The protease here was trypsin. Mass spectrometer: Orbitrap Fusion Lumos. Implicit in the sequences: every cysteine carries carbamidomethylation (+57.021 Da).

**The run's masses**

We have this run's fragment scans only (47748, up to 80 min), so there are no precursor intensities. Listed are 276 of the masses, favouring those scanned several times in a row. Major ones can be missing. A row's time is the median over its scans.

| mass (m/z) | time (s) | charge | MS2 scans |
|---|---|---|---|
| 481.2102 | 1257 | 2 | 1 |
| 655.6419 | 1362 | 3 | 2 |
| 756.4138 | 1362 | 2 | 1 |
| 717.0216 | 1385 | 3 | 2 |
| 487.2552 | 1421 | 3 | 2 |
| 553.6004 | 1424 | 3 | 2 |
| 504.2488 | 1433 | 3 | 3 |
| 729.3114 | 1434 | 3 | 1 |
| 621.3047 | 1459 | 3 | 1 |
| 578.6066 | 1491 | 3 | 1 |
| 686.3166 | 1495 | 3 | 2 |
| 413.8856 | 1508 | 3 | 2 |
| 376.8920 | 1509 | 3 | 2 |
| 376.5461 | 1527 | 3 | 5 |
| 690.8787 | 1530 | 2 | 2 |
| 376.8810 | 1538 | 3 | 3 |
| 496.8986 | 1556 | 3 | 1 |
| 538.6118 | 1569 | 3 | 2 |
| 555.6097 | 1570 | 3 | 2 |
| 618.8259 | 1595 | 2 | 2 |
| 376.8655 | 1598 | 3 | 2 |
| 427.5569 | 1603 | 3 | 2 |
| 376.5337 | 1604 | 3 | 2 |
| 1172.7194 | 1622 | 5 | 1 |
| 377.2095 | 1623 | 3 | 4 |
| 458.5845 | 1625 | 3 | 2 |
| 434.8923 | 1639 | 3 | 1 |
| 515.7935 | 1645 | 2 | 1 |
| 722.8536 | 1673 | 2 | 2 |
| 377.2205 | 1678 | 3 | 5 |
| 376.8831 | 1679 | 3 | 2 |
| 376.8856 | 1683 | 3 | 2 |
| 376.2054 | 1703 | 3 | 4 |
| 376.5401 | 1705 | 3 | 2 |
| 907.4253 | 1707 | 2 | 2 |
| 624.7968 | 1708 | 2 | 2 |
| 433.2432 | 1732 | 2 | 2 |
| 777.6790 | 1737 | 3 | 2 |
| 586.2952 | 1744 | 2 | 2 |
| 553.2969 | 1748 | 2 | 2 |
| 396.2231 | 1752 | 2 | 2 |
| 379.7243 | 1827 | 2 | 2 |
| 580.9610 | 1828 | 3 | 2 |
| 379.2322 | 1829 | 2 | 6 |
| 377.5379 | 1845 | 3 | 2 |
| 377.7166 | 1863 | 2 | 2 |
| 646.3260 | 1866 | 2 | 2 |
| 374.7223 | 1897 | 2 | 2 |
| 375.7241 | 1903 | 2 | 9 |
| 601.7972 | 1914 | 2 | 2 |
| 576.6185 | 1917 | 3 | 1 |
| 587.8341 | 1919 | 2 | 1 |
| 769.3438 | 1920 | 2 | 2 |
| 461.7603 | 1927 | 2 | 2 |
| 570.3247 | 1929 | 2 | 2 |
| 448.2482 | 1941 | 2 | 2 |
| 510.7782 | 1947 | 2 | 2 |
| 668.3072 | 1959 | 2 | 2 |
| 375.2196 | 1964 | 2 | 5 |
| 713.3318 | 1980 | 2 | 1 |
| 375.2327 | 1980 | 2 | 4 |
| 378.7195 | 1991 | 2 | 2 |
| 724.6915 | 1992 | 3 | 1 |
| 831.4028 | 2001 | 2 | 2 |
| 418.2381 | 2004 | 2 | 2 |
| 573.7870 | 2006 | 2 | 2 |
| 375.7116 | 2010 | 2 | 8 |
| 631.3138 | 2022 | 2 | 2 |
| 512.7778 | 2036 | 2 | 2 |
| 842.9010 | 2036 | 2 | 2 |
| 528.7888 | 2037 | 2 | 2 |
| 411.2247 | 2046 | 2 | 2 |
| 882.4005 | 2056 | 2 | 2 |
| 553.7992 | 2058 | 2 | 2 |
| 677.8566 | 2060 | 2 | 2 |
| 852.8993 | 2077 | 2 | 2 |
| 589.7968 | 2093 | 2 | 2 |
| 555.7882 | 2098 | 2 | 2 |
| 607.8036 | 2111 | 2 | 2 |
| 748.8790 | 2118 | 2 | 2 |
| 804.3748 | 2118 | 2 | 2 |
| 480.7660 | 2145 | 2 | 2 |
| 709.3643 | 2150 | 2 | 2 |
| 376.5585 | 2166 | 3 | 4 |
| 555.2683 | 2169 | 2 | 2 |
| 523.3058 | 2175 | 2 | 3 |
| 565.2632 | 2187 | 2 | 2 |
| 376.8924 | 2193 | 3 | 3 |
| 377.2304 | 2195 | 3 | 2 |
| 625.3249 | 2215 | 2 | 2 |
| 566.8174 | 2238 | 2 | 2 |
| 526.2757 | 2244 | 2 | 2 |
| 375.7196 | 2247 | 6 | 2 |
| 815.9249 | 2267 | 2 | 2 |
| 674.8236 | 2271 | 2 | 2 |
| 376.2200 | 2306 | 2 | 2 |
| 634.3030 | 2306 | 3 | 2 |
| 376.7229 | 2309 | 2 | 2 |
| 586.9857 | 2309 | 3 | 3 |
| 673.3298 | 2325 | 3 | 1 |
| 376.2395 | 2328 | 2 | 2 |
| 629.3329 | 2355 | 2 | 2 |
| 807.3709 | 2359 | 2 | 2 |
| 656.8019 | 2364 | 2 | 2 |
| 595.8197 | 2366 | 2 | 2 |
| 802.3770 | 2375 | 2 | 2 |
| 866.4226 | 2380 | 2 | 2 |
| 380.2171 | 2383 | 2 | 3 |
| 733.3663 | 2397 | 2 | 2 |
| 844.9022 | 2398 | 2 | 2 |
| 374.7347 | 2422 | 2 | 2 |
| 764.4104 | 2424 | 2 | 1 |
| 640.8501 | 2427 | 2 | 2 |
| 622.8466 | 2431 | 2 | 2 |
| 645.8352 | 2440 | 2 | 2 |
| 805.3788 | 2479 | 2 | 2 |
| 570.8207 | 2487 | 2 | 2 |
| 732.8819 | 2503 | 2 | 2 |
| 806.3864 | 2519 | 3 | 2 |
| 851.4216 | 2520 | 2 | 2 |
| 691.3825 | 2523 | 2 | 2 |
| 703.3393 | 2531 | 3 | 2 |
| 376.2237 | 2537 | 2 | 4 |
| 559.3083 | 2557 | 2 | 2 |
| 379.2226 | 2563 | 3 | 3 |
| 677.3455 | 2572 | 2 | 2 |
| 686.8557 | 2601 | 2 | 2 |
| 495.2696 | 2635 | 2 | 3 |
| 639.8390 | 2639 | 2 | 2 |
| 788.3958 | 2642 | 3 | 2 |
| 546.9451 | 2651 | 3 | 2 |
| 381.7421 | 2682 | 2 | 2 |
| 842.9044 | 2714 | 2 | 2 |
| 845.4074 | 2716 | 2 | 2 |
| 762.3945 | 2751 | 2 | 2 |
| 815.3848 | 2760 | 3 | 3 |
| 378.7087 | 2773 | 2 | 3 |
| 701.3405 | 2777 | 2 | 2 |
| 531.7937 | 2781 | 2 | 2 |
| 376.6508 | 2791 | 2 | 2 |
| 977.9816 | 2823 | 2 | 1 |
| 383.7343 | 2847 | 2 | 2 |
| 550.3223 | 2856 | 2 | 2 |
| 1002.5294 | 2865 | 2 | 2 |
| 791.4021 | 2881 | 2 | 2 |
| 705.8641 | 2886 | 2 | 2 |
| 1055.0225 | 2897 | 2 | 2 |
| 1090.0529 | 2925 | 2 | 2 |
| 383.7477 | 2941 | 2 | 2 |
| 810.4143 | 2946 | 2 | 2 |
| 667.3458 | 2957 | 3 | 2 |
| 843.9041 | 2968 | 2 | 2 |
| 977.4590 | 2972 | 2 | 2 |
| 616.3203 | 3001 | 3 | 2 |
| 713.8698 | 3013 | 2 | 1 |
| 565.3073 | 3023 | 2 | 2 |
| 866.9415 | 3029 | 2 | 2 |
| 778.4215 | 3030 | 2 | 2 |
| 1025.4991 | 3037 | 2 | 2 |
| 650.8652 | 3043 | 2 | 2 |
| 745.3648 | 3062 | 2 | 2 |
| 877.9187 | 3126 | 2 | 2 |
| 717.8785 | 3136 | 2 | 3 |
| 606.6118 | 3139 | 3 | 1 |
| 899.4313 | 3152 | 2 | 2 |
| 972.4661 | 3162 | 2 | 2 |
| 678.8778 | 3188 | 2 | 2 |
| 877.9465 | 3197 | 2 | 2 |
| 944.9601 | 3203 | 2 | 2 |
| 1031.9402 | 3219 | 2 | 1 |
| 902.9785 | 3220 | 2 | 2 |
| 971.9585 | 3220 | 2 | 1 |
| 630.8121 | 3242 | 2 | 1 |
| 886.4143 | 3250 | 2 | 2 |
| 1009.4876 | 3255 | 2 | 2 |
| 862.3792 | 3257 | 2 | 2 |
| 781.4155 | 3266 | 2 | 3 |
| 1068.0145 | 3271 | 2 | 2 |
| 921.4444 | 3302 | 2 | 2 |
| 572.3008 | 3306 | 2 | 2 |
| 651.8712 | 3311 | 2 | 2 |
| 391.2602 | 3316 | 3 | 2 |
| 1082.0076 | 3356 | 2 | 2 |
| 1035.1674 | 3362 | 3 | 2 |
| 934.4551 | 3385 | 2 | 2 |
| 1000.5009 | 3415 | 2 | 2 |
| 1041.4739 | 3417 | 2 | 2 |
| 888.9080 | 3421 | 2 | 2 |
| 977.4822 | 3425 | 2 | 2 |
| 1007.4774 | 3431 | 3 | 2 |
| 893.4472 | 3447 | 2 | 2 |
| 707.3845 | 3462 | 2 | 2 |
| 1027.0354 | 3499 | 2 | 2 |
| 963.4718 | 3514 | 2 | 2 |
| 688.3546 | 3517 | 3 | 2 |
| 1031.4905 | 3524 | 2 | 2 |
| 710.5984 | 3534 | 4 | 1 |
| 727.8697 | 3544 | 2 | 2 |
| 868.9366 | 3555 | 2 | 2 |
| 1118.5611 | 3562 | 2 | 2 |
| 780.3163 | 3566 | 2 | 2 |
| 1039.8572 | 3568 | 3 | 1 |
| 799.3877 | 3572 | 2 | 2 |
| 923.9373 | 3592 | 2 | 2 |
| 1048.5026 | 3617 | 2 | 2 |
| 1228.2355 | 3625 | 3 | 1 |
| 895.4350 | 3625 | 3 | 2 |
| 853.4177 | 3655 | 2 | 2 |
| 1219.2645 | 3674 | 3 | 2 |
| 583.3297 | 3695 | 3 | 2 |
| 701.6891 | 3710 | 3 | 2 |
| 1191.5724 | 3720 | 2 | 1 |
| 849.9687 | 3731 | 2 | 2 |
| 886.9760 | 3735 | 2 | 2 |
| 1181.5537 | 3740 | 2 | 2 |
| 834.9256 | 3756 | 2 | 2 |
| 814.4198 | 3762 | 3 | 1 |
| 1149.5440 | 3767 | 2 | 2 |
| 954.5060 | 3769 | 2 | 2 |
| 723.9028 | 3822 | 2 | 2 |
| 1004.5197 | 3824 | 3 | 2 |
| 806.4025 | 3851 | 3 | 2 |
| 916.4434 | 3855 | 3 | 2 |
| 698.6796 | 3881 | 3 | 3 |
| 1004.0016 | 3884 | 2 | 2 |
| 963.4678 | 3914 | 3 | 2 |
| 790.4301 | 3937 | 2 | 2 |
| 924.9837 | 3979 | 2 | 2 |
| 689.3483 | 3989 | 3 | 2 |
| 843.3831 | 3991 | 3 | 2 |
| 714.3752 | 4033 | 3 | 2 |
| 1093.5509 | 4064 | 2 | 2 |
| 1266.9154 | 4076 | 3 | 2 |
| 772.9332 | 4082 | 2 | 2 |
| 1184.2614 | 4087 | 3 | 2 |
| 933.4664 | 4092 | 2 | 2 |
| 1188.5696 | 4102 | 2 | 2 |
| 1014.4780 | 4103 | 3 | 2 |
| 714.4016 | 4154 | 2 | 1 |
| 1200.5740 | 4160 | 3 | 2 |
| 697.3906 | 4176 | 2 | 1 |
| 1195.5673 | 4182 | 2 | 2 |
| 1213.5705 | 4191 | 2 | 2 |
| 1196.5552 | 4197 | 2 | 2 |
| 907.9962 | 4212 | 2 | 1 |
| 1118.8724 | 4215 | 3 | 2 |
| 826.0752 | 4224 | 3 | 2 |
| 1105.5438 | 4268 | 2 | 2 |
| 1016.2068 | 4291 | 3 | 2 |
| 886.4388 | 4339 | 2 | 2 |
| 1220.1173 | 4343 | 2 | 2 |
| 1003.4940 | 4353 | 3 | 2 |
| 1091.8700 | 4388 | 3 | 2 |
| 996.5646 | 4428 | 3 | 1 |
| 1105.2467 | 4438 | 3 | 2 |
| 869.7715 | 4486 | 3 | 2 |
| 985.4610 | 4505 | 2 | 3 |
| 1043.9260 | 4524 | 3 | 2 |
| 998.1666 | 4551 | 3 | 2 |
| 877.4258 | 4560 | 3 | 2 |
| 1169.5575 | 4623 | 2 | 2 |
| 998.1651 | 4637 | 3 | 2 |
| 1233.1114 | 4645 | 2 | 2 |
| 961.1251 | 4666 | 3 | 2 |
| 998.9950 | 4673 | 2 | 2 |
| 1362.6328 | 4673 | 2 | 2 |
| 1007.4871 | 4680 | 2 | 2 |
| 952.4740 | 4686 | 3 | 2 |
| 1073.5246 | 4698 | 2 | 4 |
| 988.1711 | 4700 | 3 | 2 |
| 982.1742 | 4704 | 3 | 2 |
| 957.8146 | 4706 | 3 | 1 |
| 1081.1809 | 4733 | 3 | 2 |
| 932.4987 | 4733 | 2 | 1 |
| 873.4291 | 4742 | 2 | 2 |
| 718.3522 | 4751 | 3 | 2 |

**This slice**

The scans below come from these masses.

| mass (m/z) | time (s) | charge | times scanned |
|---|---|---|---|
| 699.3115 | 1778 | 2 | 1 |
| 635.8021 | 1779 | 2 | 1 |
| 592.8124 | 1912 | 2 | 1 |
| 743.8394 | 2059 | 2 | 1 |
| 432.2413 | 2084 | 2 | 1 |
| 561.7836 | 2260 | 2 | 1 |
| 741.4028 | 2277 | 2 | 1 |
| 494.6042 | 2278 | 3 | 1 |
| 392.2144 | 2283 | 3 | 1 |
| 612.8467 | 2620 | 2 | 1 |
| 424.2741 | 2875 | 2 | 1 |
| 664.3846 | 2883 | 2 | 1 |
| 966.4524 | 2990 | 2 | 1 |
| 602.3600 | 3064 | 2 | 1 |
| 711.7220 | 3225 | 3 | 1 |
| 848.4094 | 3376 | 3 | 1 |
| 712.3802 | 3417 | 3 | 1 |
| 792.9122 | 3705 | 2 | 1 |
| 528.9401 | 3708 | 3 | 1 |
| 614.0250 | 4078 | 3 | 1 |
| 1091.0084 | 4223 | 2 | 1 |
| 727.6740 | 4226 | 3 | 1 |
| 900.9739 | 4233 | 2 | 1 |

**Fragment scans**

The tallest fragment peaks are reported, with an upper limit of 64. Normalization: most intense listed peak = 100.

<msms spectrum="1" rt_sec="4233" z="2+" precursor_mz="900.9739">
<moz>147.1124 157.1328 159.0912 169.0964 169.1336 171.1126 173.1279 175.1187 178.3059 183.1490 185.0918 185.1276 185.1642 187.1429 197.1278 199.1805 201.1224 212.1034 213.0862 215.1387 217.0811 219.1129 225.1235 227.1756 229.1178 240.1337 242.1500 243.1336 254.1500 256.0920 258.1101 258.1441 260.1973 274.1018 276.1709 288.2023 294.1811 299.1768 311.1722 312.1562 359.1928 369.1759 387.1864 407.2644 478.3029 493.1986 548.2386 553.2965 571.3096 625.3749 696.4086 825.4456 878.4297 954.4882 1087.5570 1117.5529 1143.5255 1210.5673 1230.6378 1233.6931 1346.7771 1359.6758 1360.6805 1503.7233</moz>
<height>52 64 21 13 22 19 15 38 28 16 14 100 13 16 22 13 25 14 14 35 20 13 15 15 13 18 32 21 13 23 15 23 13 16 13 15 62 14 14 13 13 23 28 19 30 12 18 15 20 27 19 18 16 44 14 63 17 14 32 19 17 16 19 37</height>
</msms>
Best candidate: IAIGSELYEEAFAIFK
Match confidence: 0.99
Fragment annotation: 147.11 y1, 294.18 y2, 407.26 y3, 478.30 y4, 625.37 y5, 696.41 y6, 825.45 y7, 954.49 y8, 1117.55 y9, 1230.64 y10, 1359.68 y11, 1503.72 y13, 185.13 b2, 571.31 b6, 276.17 y2-H2O, 553.30 b6-H2O, 157.13 a2, 171.11 int IG, 215.14 int EL-CO, 217.08 int SE, 219.11 int AF, 225.12 int EL-H2O, 240.13 int IGS-H2O, 242.15 int AIG, 243.13 int EL, 256.09 int GSE-H2O, 258.14 int IGS, 274.10 int GSE, 387.19 int IGSE, 1360.68 y11 isotope

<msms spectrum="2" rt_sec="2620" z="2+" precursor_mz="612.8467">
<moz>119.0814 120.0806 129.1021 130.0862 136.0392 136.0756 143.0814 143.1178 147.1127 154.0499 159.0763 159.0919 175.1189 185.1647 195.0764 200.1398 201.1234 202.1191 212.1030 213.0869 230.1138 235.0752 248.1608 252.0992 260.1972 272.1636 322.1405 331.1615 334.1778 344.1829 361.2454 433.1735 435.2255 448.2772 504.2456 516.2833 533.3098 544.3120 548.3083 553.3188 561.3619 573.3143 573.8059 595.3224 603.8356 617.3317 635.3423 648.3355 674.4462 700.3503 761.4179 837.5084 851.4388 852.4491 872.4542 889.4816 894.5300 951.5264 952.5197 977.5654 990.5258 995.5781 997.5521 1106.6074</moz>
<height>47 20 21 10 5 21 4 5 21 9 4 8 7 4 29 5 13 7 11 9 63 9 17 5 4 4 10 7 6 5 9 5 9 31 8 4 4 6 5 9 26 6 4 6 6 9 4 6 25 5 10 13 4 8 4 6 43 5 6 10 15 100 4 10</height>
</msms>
Best candidate: TQTGYLLSLTK
Match confidence: 0.99
Fragment annotation: 147.11 y1, 248.16 y2, 361.25 y3, 448.28 y4, 561.36 y5, 674.45 y6, 837.51 y7, 894.53 y8, 995.58 y9, 230.11 b2, 331.16 b3, 129.10 y1-H2O, 130.09 y1-NH3, 977.57 y9-H2O, 1106.61 y10-NH3, 553.32 y10-H2O++, 212.10 b2-H2O, 213.09 b2-NH3, 202.12 a2, 603.84 p-H2O++, 159.08 int TG, 201.12 int LS, 322.14 int TGY, 334.18 int GYL, 435.23 int TGYL, 136.08 imm(Y)

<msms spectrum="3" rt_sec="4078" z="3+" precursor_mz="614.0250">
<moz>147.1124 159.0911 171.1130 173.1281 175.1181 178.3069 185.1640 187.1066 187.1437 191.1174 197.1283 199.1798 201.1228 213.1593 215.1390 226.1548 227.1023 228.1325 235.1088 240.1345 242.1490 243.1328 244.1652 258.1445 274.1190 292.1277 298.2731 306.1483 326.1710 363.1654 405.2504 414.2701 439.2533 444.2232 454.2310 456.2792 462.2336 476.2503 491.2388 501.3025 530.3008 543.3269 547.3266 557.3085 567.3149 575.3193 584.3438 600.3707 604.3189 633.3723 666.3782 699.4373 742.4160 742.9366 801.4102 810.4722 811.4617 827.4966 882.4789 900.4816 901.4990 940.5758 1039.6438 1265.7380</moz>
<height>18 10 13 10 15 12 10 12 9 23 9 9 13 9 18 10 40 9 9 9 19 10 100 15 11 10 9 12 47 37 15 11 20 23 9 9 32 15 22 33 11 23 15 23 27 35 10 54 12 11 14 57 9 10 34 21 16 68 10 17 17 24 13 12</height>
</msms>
Best candidate: IGSFAVPEVIQVVSGLPK
Match confidence: 0.99
Fragment annotation: 147.11 y1, 244.17 y2, 414.27 y4, 501.30 y5, 600.37 y6, 699.44 y7, 827.50 y8, 940.58 y9, 1039.64 y10, 1265.74 y12, 633.37 y12++, 171.11 b2, 258.14 b3, 476.25 b5, 575.32 b6, 801.41 b8, 900.48 b9, 226.15 y2-H2O, 242.15 y5-H2O++, 810.47 y8-NH3, 405.25 y8-H2O++, 240.13 b3-H2O, 557.31 b6-H2O, 882.48 b9-H2O, 547.33 a6, 185.16 int VI-CO, 187.11 int VS, 197.13 int VP, 213.16 int VI, 227.10 int PE, 228.13 int QV, 235.11 int SF, 274.12 int GSF-H2O, 292.13 int GSF, 326.17 int VPE, 363.17 int GSFA, 439.25 int PEVI, 567.31 int PEVIQ, 666.38 int PEVIQV

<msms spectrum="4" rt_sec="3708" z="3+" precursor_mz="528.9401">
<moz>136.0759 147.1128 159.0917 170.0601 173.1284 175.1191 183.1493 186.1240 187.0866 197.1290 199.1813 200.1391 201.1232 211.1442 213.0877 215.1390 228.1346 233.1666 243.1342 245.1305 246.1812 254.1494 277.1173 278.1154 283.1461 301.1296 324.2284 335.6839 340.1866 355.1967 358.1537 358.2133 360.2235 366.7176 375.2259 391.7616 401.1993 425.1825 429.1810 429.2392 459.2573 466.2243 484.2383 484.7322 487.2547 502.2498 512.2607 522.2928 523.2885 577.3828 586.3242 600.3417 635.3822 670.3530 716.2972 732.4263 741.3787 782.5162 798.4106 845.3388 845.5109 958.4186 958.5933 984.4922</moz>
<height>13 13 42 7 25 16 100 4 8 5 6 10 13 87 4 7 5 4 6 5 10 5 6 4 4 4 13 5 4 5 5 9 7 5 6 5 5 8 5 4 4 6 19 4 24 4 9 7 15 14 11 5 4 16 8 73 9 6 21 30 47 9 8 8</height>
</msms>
Best candidate: SLETAVWGAFYNVK
Match confidence: 0.99
Fragment annotation: 147.11 y1, 246.18 y2, 360.22 y3, 523.29 y4, 670.35 y5, 335.68 y5++, 798.41 y7, 984.49 y8, 201.12 b2, 502.25 b5, 484.24 b5-H2O, 173.13 a2, 401.20 int ETAV, 425.18 int FYN, 136.08 imm(Y), 159.09 imm(W)

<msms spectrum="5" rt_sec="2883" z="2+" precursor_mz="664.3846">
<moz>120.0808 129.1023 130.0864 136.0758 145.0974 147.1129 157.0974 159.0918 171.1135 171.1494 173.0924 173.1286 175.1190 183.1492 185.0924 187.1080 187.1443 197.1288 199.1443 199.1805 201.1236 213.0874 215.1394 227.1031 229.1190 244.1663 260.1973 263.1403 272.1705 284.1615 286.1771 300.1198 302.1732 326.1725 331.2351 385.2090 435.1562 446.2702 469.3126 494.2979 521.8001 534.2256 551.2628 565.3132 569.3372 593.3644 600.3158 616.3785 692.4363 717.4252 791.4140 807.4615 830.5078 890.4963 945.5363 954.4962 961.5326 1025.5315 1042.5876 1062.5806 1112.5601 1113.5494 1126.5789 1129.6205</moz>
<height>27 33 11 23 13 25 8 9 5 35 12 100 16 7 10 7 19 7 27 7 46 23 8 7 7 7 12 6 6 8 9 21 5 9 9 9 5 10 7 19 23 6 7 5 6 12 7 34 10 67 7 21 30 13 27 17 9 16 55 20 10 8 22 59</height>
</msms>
Best candidate: VVSPDITGLALSR
Match confidence: 0.99
Fragment annotation: 175.12 y1, 446.27 y4, 616.38 y6, 717.43 y7, 830.51 y8, 945.54 y9, 1042.59 y10, 521.80 y10++, 1129.62 y11, 565.31 y11++, 199.14 b2, 286.18 b3, 171.15 a2, 284.16 int VSP, 300.12 int SPD, 326.17 int PDI
Probably mixed in: TVTAM[+15.9949]DVVYALK, charge 2, m/z 663.85; its peaks: 147.11 y1, 201.12 b2, 260.20 y2, 302.17 b3, 331.24 y3, 494.30 y4, 593.36 y5, 692.44 y6, 807.46 y7, 954.50 y8, 1025.53 y9, 1126.58 y10

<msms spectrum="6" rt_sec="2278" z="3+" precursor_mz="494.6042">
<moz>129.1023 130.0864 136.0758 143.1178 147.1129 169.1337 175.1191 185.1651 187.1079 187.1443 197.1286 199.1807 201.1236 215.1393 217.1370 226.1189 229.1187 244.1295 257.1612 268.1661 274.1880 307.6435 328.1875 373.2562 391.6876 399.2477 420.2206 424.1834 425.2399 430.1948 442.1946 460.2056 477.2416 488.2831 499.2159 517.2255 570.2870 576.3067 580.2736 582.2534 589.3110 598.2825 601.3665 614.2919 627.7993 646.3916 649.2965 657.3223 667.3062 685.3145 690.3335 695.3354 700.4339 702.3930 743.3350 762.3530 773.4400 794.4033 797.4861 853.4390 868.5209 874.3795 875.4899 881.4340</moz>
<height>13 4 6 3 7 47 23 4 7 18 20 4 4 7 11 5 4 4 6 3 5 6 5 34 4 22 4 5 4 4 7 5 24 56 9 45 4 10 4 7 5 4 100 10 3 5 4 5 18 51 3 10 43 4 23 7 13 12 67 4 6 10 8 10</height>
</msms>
Best candidate: DKTDGPAPVIDVVR
Match confidence: 0.99
Fragment annotation: 175.12 y1, 274.19 y2, 373.26 y3, 488.28 y4, 601.37 y5, 700.43 y6, 797.49 y7, 399.25 y7++, 868.52 y8, 244.13 b2, 460.21 b4, 517.23 b5, 307.64 b6++, 685.31 b7, 391.69 b8++, 881.43 b9, 257.16 y2-NH3, 226.12 b2-H2O, 442.19 b4-H2O, 499.22 b5-H2O, 667.31 b7-H2O, 657.32 a7, 853.44 a9, 169.13 int PV-CO, 197.13 int PV, 201.12 int ID-CO, 229.12 int ID, 268.17 int APV, 328.19 int VID, 425.24 int PVID

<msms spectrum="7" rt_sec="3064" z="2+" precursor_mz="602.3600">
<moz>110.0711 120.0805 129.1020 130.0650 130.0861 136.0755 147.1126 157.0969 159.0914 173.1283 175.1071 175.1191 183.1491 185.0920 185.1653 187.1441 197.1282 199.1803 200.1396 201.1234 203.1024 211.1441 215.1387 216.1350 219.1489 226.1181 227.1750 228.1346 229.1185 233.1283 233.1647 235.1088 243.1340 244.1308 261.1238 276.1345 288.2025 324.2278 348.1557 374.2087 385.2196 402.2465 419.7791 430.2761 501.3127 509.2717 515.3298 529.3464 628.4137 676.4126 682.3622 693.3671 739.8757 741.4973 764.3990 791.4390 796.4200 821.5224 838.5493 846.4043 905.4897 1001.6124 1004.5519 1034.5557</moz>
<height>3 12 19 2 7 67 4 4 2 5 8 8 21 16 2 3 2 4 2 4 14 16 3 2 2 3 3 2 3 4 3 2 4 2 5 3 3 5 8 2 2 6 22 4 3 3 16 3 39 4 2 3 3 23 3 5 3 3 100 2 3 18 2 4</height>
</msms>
Best candidate: TTYPIILNLR
Match confidence: 0.99
Fragment annotation: 175.12 y1, 288.20 y2, 402.25 y3, 515.33 y4, 628.41 y5, 741.50 y6, 838.55 y7, 419.78 y7++, 1001.61 y8, 501.31 y8++, 203.10 b2, 385.22 y3-NH3, 821.52 y7-NH3, 185.09 b2-H2O, 348.16 b3-H2O, 175.11 a2, 183.15 int PI-CO, 199.18 int II-CO, 200.14 int LN-CO, 211.14 int PI, 227.18 int II, 228.13 int LN, 233.13 int YP-CO, 261.12 int YP, 324.23 int PII, 374.21 int YPI, 136.08 imm(Y)

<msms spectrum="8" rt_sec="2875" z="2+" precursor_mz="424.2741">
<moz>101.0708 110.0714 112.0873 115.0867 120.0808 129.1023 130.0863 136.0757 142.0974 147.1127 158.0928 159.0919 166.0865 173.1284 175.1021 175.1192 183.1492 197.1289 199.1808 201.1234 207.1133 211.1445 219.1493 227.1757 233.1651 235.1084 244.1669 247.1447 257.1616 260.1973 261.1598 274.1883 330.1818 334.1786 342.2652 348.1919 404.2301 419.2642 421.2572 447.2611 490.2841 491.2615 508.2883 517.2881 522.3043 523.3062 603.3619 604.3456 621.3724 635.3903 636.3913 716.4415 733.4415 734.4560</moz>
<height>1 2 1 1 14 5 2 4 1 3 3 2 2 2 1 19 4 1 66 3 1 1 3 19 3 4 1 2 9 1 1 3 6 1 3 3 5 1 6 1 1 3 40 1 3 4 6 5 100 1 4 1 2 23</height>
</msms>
Best candidate: LILSFVR
Match confidence: 0.30
Alternative assignments: IILSFVR (0.30); ILISFVR (0.30)
Mass alone cannot separate the I and L versions.
Fragment annotation (top candidate): 175.12 y1, 274.19 y2, 421.26 y3, 508.29 y4, 621.37 y5, 734.46 y6, 227.18 b2, 158.09 y1-NH3, 257.16 y2-NH3, 404.23 y3-NH3, 491.26 y4-NH3, 603.36 y5-H2O, 604.35 y5-NH3, 716.44 y6-H2O, 199.18 a2, 173.13 int LS-CO, 201.12 int LS, 207.11 int SF-CO, 219.15 int FV-CO, 235.11 int SF, 247.14 int FV, 330.18 int LSF-H2O, 334.18 int SFV, 348.19 int LSF, 447.26 int LSFV, 112.09 imm(R-NH3), 120.08 imm(F)

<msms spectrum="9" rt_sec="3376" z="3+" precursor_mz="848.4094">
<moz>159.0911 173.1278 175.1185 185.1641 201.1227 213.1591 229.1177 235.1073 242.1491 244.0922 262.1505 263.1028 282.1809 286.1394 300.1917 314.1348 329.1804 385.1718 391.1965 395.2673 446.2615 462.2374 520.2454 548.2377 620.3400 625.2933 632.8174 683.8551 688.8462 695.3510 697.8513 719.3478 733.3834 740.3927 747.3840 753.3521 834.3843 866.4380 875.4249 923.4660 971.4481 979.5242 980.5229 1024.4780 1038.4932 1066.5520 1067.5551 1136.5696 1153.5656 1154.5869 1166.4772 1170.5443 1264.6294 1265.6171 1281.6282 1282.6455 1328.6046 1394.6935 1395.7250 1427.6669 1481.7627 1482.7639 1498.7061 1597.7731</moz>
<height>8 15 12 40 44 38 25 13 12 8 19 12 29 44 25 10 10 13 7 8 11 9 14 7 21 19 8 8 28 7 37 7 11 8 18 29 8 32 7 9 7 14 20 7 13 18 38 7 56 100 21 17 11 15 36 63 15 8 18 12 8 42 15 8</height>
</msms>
Best candidate: DLGLPTDAYVAVEEVHDDGTPTTK
Match confidence: 0.90
Fragment annotation: 446.26 y4, 834.38 y8, 971.45 y9, 1328.60 y12, 1427.67 y13, 1498.71 y14, 1597.77 y15, 1024.48 y19++, 229.12 b2, 286.14 b3, 201.12 a2

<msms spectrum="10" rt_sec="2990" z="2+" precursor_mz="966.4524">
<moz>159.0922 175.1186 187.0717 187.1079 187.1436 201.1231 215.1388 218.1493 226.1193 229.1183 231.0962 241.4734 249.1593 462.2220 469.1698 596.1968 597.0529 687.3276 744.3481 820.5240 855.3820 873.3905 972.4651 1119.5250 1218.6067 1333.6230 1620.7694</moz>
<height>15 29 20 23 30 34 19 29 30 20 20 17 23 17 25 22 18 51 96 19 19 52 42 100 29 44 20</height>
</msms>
Best candidate: unidentified

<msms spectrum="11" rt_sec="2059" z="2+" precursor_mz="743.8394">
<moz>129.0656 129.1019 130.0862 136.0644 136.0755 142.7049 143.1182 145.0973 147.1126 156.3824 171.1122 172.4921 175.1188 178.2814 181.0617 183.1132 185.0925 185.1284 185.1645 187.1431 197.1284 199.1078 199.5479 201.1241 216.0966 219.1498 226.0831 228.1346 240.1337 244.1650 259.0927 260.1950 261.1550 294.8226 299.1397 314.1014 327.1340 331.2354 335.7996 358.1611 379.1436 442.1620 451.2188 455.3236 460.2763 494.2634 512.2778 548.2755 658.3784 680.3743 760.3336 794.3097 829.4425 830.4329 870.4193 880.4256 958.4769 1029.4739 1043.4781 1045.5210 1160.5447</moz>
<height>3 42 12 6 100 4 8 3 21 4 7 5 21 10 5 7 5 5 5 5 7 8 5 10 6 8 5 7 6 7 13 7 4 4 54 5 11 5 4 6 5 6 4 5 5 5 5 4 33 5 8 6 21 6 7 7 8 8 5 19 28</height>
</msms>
Best candidate: YYDSEGNPTEALK
Match confidence: 0.99
Fragment annotation: 147.11 y1, 260.20 y2, 331.24 y3, 460.28 y4, 658.38 y6, 829.44 y8, 958.48 y9, 1045.52 y10, 1160.54 y11, 327.13 b2, 442.16 b3, 129.10 y1-H2O, 130.09 y1-NH3, 299.14 a2, 171.11 int PT-CO, 185.13 int AL, 199.11 int PT, 136.08 imm(Y)

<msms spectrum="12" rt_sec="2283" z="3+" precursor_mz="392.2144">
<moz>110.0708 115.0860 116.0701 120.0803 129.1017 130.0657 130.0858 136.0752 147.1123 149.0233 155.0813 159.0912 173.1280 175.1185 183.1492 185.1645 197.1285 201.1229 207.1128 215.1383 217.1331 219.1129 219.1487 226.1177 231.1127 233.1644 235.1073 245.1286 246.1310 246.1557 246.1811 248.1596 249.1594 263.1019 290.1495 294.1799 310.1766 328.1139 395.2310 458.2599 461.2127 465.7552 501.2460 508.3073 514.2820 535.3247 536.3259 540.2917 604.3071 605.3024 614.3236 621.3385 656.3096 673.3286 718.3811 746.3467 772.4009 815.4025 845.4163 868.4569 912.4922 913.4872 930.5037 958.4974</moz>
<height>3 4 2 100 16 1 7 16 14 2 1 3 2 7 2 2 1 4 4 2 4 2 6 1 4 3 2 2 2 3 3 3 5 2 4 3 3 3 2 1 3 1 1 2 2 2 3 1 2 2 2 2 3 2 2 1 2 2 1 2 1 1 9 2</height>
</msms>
Best candidate: KDSSFTLTFK via the M+1 peak
Match confidence: 0.90
Fragment annotation: 147.11 y1, 294.18 y2, 395.23 y3, 508.31 y4, 930.50 y8, 465.76 y8++, 129.10 y1-H2O, 130.09 y1-NH3, 912.49 y8-H2O, 226.12 b2-H2O, 197.13 int TL-H2O, 207.11 int SF-CO, 215.14 int TL, 235.11 int SF, 120.08 imm(F)

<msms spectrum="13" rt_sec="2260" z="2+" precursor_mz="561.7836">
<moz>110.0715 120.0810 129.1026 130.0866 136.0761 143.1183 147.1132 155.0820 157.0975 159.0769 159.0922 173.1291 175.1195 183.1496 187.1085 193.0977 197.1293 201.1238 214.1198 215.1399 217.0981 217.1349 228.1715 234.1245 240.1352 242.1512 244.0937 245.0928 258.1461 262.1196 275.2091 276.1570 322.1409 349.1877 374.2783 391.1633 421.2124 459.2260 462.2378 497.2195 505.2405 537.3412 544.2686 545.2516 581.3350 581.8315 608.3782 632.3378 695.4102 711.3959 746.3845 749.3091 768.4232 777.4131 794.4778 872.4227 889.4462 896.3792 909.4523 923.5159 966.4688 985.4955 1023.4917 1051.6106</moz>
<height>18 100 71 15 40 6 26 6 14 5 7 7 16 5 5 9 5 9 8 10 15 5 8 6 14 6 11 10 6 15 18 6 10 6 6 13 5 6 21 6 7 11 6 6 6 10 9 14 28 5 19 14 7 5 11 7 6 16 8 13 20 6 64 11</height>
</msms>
Best candidate: VGGYNGLWEK
Match confidence: 0.99
Fragment annotation: 147.11 y1, 276.16 y2, 462.24 y3, 632.34 y5, 746.38 y6, 909.45 y7, 966.47 y8, 1023.49 y9, 157.10 b2, 214.12 b3, 130.09 y1-NH3, 258.15 y2-H2O, 129.10 a2, 136.08 imm(Y), 159.09 imm(W)

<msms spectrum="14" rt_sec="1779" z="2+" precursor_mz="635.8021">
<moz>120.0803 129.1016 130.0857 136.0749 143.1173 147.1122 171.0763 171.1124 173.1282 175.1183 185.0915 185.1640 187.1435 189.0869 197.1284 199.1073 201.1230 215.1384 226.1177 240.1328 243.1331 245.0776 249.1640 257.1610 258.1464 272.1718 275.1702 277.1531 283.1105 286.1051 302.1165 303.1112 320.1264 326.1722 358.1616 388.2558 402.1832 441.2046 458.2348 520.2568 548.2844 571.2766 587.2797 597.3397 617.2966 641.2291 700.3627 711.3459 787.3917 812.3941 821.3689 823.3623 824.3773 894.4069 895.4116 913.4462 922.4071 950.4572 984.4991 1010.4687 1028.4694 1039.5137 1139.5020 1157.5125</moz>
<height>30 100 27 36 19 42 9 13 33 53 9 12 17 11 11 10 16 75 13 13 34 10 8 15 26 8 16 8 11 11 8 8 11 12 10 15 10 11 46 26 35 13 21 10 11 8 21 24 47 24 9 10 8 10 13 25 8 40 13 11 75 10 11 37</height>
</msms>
Best candidate: unidentified

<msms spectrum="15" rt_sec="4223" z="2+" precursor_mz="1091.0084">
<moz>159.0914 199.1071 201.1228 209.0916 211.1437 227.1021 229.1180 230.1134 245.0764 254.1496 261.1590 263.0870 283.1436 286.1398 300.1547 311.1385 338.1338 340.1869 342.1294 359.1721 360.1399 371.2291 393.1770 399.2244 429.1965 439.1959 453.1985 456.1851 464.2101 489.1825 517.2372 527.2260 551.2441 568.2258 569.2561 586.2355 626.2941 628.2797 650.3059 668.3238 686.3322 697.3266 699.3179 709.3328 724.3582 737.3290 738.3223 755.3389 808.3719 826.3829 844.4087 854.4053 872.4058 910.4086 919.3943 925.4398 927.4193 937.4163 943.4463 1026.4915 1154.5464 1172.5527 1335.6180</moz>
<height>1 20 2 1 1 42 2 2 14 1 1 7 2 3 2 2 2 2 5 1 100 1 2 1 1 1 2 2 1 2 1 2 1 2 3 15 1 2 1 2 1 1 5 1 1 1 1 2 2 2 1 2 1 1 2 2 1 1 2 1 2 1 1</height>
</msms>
Best candidate: VEGIEGTWATQYFLPEPED
Match confidence: 0.99
Fragment annotation: 263.09 y2, 360.14 y3, 489.18 y4, 586.24 y5, 699.32 y6, 229.12 b2, 286.14 b3, 399.22 b4, 686.33 b7, 872.41 b8, 943.45 b9, 1172.55 b11, 1335.62 b12, 245.08 y2-H2O, 342.13 y3-H2O, 568.23 y5-H2O, 668.32 b7-H2O, 854.41 b8-H2O, 925.44 b9-H2O, 1026.49 b10-H2O, 1154.55 b11-H2O, 201.12 a2, 371.23 a4, 199.11 int PE-CO, 209.09 int PE-H2O, 211.14 int LP, 227.10 int PE, 230.11 int TQ, 261.16 int FL, 283.14 int YF-CO, 300.15 int EGI, 311.14 int YF, 340.19 int LPE, 359.17 int TWA, 393.18 int TQY, 429.20 int EGIE, 439.20 int QYF, 453.20 int PEPE, 464.21 int ATQY, 159.09 imm(W)

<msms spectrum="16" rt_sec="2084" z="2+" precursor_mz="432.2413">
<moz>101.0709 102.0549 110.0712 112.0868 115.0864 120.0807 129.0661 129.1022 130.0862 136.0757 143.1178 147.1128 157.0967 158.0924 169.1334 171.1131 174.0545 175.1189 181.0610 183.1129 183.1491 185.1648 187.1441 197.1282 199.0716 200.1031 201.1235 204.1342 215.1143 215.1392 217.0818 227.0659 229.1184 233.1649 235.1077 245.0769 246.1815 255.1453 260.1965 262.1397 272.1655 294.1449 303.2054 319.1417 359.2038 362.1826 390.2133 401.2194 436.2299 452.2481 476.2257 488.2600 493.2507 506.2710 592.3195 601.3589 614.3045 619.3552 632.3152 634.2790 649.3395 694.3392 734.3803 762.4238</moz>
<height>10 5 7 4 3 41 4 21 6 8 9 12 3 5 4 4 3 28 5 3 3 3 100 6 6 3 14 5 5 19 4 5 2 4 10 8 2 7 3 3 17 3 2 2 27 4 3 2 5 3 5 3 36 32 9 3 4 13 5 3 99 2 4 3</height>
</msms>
Best candidate: TLGVGGFGR
Match confidence: 0.99
Fragment annotation: 175.12 y1, 436.23 y4, 493.25 y5, 592.32 y6, 649.34 y7, 762.42 y8, 215.14 b2, 158.09 y1-NH3, 215.11 y2-NH3, 362.18 y3-NH3, 476.23 y5-NH3, 632.32 y7-NH3, 197.13 b2-H2O, 187.14 a2, 129.10 int GV-CO, 143.12 int LG-CO, 157.10 int GV, 171.11 int LG, 319.14 int GGFG, 112.09 imm(R-NH3), 120.08 imm(F)

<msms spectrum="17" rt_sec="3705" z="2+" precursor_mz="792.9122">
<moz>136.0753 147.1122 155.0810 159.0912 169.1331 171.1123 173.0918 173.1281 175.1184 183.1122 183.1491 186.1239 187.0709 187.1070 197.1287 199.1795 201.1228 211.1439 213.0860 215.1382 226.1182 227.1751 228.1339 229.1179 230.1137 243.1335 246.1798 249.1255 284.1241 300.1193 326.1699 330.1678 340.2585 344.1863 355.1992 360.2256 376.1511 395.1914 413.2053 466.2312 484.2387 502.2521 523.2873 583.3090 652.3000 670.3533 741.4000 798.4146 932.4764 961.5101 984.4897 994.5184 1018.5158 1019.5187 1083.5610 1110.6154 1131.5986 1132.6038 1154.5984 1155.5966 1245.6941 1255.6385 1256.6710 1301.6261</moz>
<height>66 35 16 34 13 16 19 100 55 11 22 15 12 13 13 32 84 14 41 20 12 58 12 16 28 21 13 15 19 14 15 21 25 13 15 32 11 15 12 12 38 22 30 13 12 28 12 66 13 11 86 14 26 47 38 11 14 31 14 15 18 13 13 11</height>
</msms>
The same neutral mass as scan 4, at another charge and at about the same time. The peaks in common include scan 4's b5, y1, y2, y3, y4, y5, y7 and y8.
Best candidate: SLETAVWGAFYNVK
Match confidence: 0.90
Fragment annotation: 147.11 y1, 246.18 y2, 360.23 y3, 523.29 y4, 670.35 y5, 741.40 y6, 798.41 y7, 984.49 y8, 1083.56 y9, 1154.60 y10, 1255.64 y11, 201.12 b2, 330.17 b3, 502.25 b5, 183.11 b2-H2O, 413.21 b4-H2O, 484.24 b5-H2O, 583.31 b6-H2O, 173.13 a2, 155.08 int TA-H2O, 171.11 int AV, 173.09 int TA, 215.14 int LE-CO, 243.13 int LE, 136.08 imm(Y), 159.09 imm(W), 1155.60 y10 isotope

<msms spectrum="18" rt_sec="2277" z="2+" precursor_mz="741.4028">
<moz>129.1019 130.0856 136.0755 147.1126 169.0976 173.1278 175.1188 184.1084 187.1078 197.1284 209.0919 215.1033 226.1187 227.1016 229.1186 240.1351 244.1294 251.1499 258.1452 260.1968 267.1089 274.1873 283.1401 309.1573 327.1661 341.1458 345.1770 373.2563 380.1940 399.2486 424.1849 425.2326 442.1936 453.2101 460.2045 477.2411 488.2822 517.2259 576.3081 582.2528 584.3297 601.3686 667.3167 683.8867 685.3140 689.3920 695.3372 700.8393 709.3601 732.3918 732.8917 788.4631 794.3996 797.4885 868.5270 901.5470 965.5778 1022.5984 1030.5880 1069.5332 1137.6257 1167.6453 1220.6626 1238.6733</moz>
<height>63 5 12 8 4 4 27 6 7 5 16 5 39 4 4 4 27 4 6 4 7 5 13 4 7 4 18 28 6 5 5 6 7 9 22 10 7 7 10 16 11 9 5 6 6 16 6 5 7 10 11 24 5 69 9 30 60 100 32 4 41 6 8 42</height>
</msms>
The same neutral mass as scan 6, at another charge and at about the same time. Shared peaks include scan 6's y1, y2, y3, y4, y5, y7, y7++ and y8.
Best candidate: DKTDGPAPVIDVVR
Match confidence: 0.99
Fragment annotation: 175.12 y1, 274.19 y2, 373.26 y3, 488.28 y4, 601.37 y5, 797.49 y7, 399.25 y7++, 868.53 y8, 965.58 y9, 1022.60 y10, 1137.63 y11, 1238.67 y12, 683.89 y13++, 244.13 b2, 345.18 b3, 460.20 b4, 517.23 b5, 685.31 b7, 1220.66 y12-H2O, 226.12 b2-H2O, 227.10 b2-NH3, 327.17 b3-H2O, 442.19 b4-H2O, 732.39 p-H2O++, 732.89 p-NH3++, 169.10 int PA, 187.11 int DV-CO, 197.13 int PV, 215.10 int DV, 229.12 int ID, 341.15 int DGPA

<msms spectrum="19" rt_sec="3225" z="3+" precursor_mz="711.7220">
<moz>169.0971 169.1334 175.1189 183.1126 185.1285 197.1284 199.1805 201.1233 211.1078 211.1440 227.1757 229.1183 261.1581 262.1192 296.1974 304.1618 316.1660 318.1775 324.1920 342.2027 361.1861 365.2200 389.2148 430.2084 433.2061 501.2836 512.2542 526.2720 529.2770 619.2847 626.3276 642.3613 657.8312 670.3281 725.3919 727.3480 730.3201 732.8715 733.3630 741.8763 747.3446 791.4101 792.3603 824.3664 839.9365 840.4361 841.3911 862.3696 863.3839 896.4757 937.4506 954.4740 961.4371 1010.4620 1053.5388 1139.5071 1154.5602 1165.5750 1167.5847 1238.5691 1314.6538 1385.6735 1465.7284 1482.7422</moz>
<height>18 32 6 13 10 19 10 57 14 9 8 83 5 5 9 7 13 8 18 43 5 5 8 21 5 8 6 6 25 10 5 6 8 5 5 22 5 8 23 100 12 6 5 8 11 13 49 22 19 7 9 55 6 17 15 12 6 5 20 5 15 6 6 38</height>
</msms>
Best candidate: EVILPVPAFNVINGGSHAGNK
Match confidence: 0.99
Fragment annotation: 261.16 y2, 318.18 y3, 389.21 y4, 526.27 y5, 670.33 y7, 727.35 y8, 841.39 y9, 954.47 y10, 1053.54 y11, 1167.58 y12, 1314.65 y13, 657.83 y13++, 1482.74 y15, 741.88 y15++, 791.41 y16++, 839.94 y17++, 896.48 y18++, 229.12 b2, 342.20 b3, 824.37 y9-NH3, 937.45 y10-NH3, 1465.73 y15-NH3, 732.87 y15-H2O++, 733.36 y15-NH3++, 211.11 b2-H2O, 324.19 b3-H2O, 201.12 a2, 169.10 int PA, 169.13 int PV-CO, 197.13 int PV, 199.18 int IL-CO, 211.14 int LP, 227.18 int IL, 262.12 int FN, 316.17 int PAF, 361.19 int FNV, 365.22 int PVPA, 430.21 int PAFN, 529.28 int PAFNV, 626.33 int PVPAFN, 642.36 int PAFNVI, 840.44 y17++ isotope

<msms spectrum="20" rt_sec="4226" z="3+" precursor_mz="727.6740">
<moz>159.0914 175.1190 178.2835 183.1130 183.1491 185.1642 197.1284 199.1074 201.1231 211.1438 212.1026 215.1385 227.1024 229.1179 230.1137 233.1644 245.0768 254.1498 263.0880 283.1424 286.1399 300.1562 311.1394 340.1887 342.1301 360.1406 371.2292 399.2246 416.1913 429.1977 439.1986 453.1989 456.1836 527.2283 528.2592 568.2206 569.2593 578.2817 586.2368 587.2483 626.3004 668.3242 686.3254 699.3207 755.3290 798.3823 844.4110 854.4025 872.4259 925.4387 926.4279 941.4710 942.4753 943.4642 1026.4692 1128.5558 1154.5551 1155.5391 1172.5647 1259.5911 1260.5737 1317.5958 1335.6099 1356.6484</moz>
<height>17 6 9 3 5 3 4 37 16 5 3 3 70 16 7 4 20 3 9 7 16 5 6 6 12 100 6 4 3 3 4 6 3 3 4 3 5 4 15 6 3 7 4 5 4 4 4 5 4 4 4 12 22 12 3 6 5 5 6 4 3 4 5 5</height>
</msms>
The same neutral mass as scan 15, at another charge and at about the same time. Recurring here: scan 15's b8, b9, b11, b12, y2, y3, y5 and y6.
Best candidate: VEGIEGTWATQYFLPEPED
Match confidence: 0.99
Fragment annotation: 263.09 y2, 360.14 y3, 586.24 y5, 699.32 y6, 229.12 b2, 286.14 b3, 399.22 b4, 528.26 b5, 686.33 b7, 872.43 b8, 943.46 b9, 1172.56 b11, 1335.61 b12, 245.08 y2-H2O, 342.13 y3-H2O, 568.22 y5-H2O, 668.32 b7-H2O, 854.40 b8-H2O, 925.44 b9-H2O, 1026.47 b10-H2O, 1154.56 b11-H2O, 1155.54 b11-NH3, 1317.60 b12-H2O, 201.12 a2, 371.23 a4, 183.15 int LP-CO, 199.11 int PE-CO, 211.14 int LP, 212.10 int TQ-H2O, 227.10 int PE, 230.11 int TQ, 283.14 int YF-CO, 300.16 int EGI, 311.14 int YF, 340.19 int LPE, 416.19 int GTWA, 429.20 int EGIE, 439.20 int QYF, 453.20 int PEPE, 159.09 imm(W)

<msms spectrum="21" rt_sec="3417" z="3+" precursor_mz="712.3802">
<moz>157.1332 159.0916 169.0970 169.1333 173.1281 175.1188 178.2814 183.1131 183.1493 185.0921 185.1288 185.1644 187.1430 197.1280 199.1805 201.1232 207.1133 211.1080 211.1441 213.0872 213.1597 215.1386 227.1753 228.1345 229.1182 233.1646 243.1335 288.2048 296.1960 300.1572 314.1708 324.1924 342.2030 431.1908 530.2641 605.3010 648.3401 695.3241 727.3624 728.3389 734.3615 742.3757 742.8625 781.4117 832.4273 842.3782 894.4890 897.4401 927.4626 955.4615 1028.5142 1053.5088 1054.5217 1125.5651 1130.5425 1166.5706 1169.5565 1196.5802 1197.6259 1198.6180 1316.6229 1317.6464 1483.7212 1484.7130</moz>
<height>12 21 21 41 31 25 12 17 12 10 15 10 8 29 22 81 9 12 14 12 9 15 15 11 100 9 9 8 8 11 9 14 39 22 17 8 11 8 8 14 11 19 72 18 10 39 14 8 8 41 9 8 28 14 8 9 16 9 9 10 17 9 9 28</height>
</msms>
Compared with scan 19, the neutral mass is about 1.97 Da heavier. Shared peaks include scan 19's b2 and b3. Moved by the same mass, divided by the ion's charge: that scan's y12 to 1169.56, y13 to 1316.62, y15 to 1484.71, y15++ to 742.86.
Best candidate: EVILPVPAFN[+0.9840]VIN[+0.9840]GGSHAGNK
Match confidence: 0.50
Alternative assignments: EVILPVPAFN[+0.9840]VINGGSHAGN[+0.9840]K (0.35)
Positional isomers that this scan does not fully resolve.
Fragment annotation (top candidate): 842.38 y9, 955.46 y10, 1054.52 y11, 1169.56 y12, 1316.62 y13, 1484.71 y15, 742.86 y15++, 229.12 b2, 342.20 b3, 211.11 b2-H2O, 324.19 b3-H2O, 201.12 a2, 169.10 int PA, 169.13 int PV-CO, 183.15 int LP-CO, 185.16 int VI-CO, 197.13 int PV, 199.18 int IL-CO, 211.14 int LP, 213.16 int VI, 227.18 int IL, 431.19 int PAFN[+0.9840], 530.26 int PAFN[+0.9840]V

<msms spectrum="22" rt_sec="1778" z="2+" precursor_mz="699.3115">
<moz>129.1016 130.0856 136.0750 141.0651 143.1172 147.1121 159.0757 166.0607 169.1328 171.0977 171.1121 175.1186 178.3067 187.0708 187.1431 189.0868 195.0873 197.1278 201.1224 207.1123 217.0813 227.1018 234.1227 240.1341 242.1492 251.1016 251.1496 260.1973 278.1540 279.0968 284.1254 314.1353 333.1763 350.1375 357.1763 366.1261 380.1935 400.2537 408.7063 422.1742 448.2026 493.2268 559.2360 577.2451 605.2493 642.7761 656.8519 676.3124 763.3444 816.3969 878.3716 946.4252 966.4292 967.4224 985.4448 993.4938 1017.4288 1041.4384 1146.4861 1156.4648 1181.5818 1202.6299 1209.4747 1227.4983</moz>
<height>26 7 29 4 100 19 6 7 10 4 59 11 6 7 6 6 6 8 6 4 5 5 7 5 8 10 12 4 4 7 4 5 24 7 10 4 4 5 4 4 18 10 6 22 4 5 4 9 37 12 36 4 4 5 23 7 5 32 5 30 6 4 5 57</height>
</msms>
Best candidate: AVADYN[+0.9840]SVEDGEK
Match confidence: 0.99
Fragment annotation: 147.11 y1, 333.18 y3, 448.20 y4, 577.25 y5, 676.31 y6, 763.34 y7, 878.37 y8, 1041.44 y9, 1156.46 y10, 1227.50 y11, 171.11 b2, 242.15 b3, 357.18 b4, 129.10 y1-H2O, 130.09 y1-NH3, 559.24 y5-H2O, 605.25 y11-H2O++, 143.12 a2, 159.08 int AD-CO, 187.07 int AD, 251.10 int DY-CO, 279.10 int DY, 366.13 int YN[+0.9840]S, 136.08 imm(Y)

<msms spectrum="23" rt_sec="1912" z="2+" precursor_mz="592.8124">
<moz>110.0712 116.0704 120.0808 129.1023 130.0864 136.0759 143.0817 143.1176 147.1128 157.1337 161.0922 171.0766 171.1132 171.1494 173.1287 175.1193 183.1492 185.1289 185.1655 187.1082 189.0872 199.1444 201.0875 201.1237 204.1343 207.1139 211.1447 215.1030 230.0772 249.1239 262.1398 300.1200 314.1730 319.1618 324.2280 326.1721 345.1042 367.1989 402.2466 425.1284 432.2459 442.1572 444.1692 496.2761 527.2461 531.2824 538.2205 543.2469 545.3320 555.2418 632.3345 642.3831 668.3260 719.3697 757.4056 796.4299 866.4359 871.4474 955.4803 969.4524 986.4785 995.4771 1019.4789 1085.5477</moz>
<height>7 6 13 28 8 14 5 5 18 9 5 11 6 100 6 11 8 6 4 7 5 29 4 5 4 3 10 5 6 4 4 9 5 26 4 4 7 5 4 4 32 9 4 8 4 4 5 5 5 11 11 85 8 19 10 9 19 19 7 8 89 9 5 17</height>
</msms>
Best candidate: VVN[+0.9840]NDPIIGDK
Match confidence: 0.98
Fragment annotation: 147.11 y1, 262.14 y2, 319.16 y3, 432.25 y4, 545.33 y5, 642.38 y6, 757.41 y7, 871.45 y8, 986.48 y9, 1085.55 y10, 199.14 b2, 314.17 b3, 543.25 b5, 129.10 y1-H2O, 130.09 y1-NH3, 969.45 y9-NH3, 171.15 a2, 143.12 int IG-CO, 171.11 int IG, 183.15 int PI-CO, 187.11 int VN[+0.9840]-CO, 211.14 int PI, 215.10 int VN[+0.9840], 230.08 int N[+0.9840]N, 324.23 int PII, 326.17 int DPI, 345.10 int N[+0.9840]ND, 442.16 int N[+0.9840]NDP, 496.28 int PIIGD

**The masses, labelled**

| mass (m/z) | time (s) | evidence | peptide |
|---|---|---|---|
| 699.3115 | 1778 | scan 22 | AVADYN[+0.9840]SVEDGEK |
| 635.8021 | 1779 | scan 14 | unknown |
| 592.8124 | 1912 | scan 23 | VVN[+0.9840]NDPIIGDK |
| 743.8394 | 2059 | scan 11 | YYDSEGNPTEALK |
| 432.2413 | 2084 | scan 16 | TLGVGGFGR |
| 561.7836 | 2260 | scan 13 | VGGYNGLWEK |
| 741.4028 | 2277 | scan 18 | DKTDGPAPVIDVVR |
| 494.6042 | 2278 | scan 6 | DKTDGPAPVIDVVR |
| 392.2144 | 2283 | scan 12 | KDSSFTLTFK via the M+1 peak |
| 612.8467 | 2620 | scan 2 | TQTGYLLSLTK |
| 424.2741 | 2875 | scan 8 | LILSFVR (I or L uncertain) |
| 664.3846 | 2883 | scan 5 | VVSPDITGLALSR |
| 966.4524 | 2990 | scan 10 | unknown |
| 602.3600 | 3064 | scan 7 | TTYPIILNLR |
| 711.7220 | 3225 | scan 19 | EVILPVPAFNVINGGSHAGNK |
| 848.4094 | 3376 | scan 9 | DLGLPTDAYVAVEEVHDDGTPTTK |
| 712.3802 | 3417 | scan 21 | EVILPVPAFN[+0.9840]VIN[+0.9840]GGSHAGNK (site uncertain) |
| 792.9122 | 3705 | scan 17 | SLETAVWGAFYNVK |
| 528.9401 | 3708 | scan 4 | SLETAVWGAFYNVK |
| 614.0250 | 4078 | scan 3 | IGSFAVPEVIQVVSGLPK |
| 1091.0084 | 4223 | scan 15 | VEGIEGTWATQYFLPEPED |
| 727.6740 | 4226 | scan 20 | VEGIEGTWATQYFLPEPED |
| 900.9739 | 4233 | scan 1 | IAIGSELYEEAFAIFK |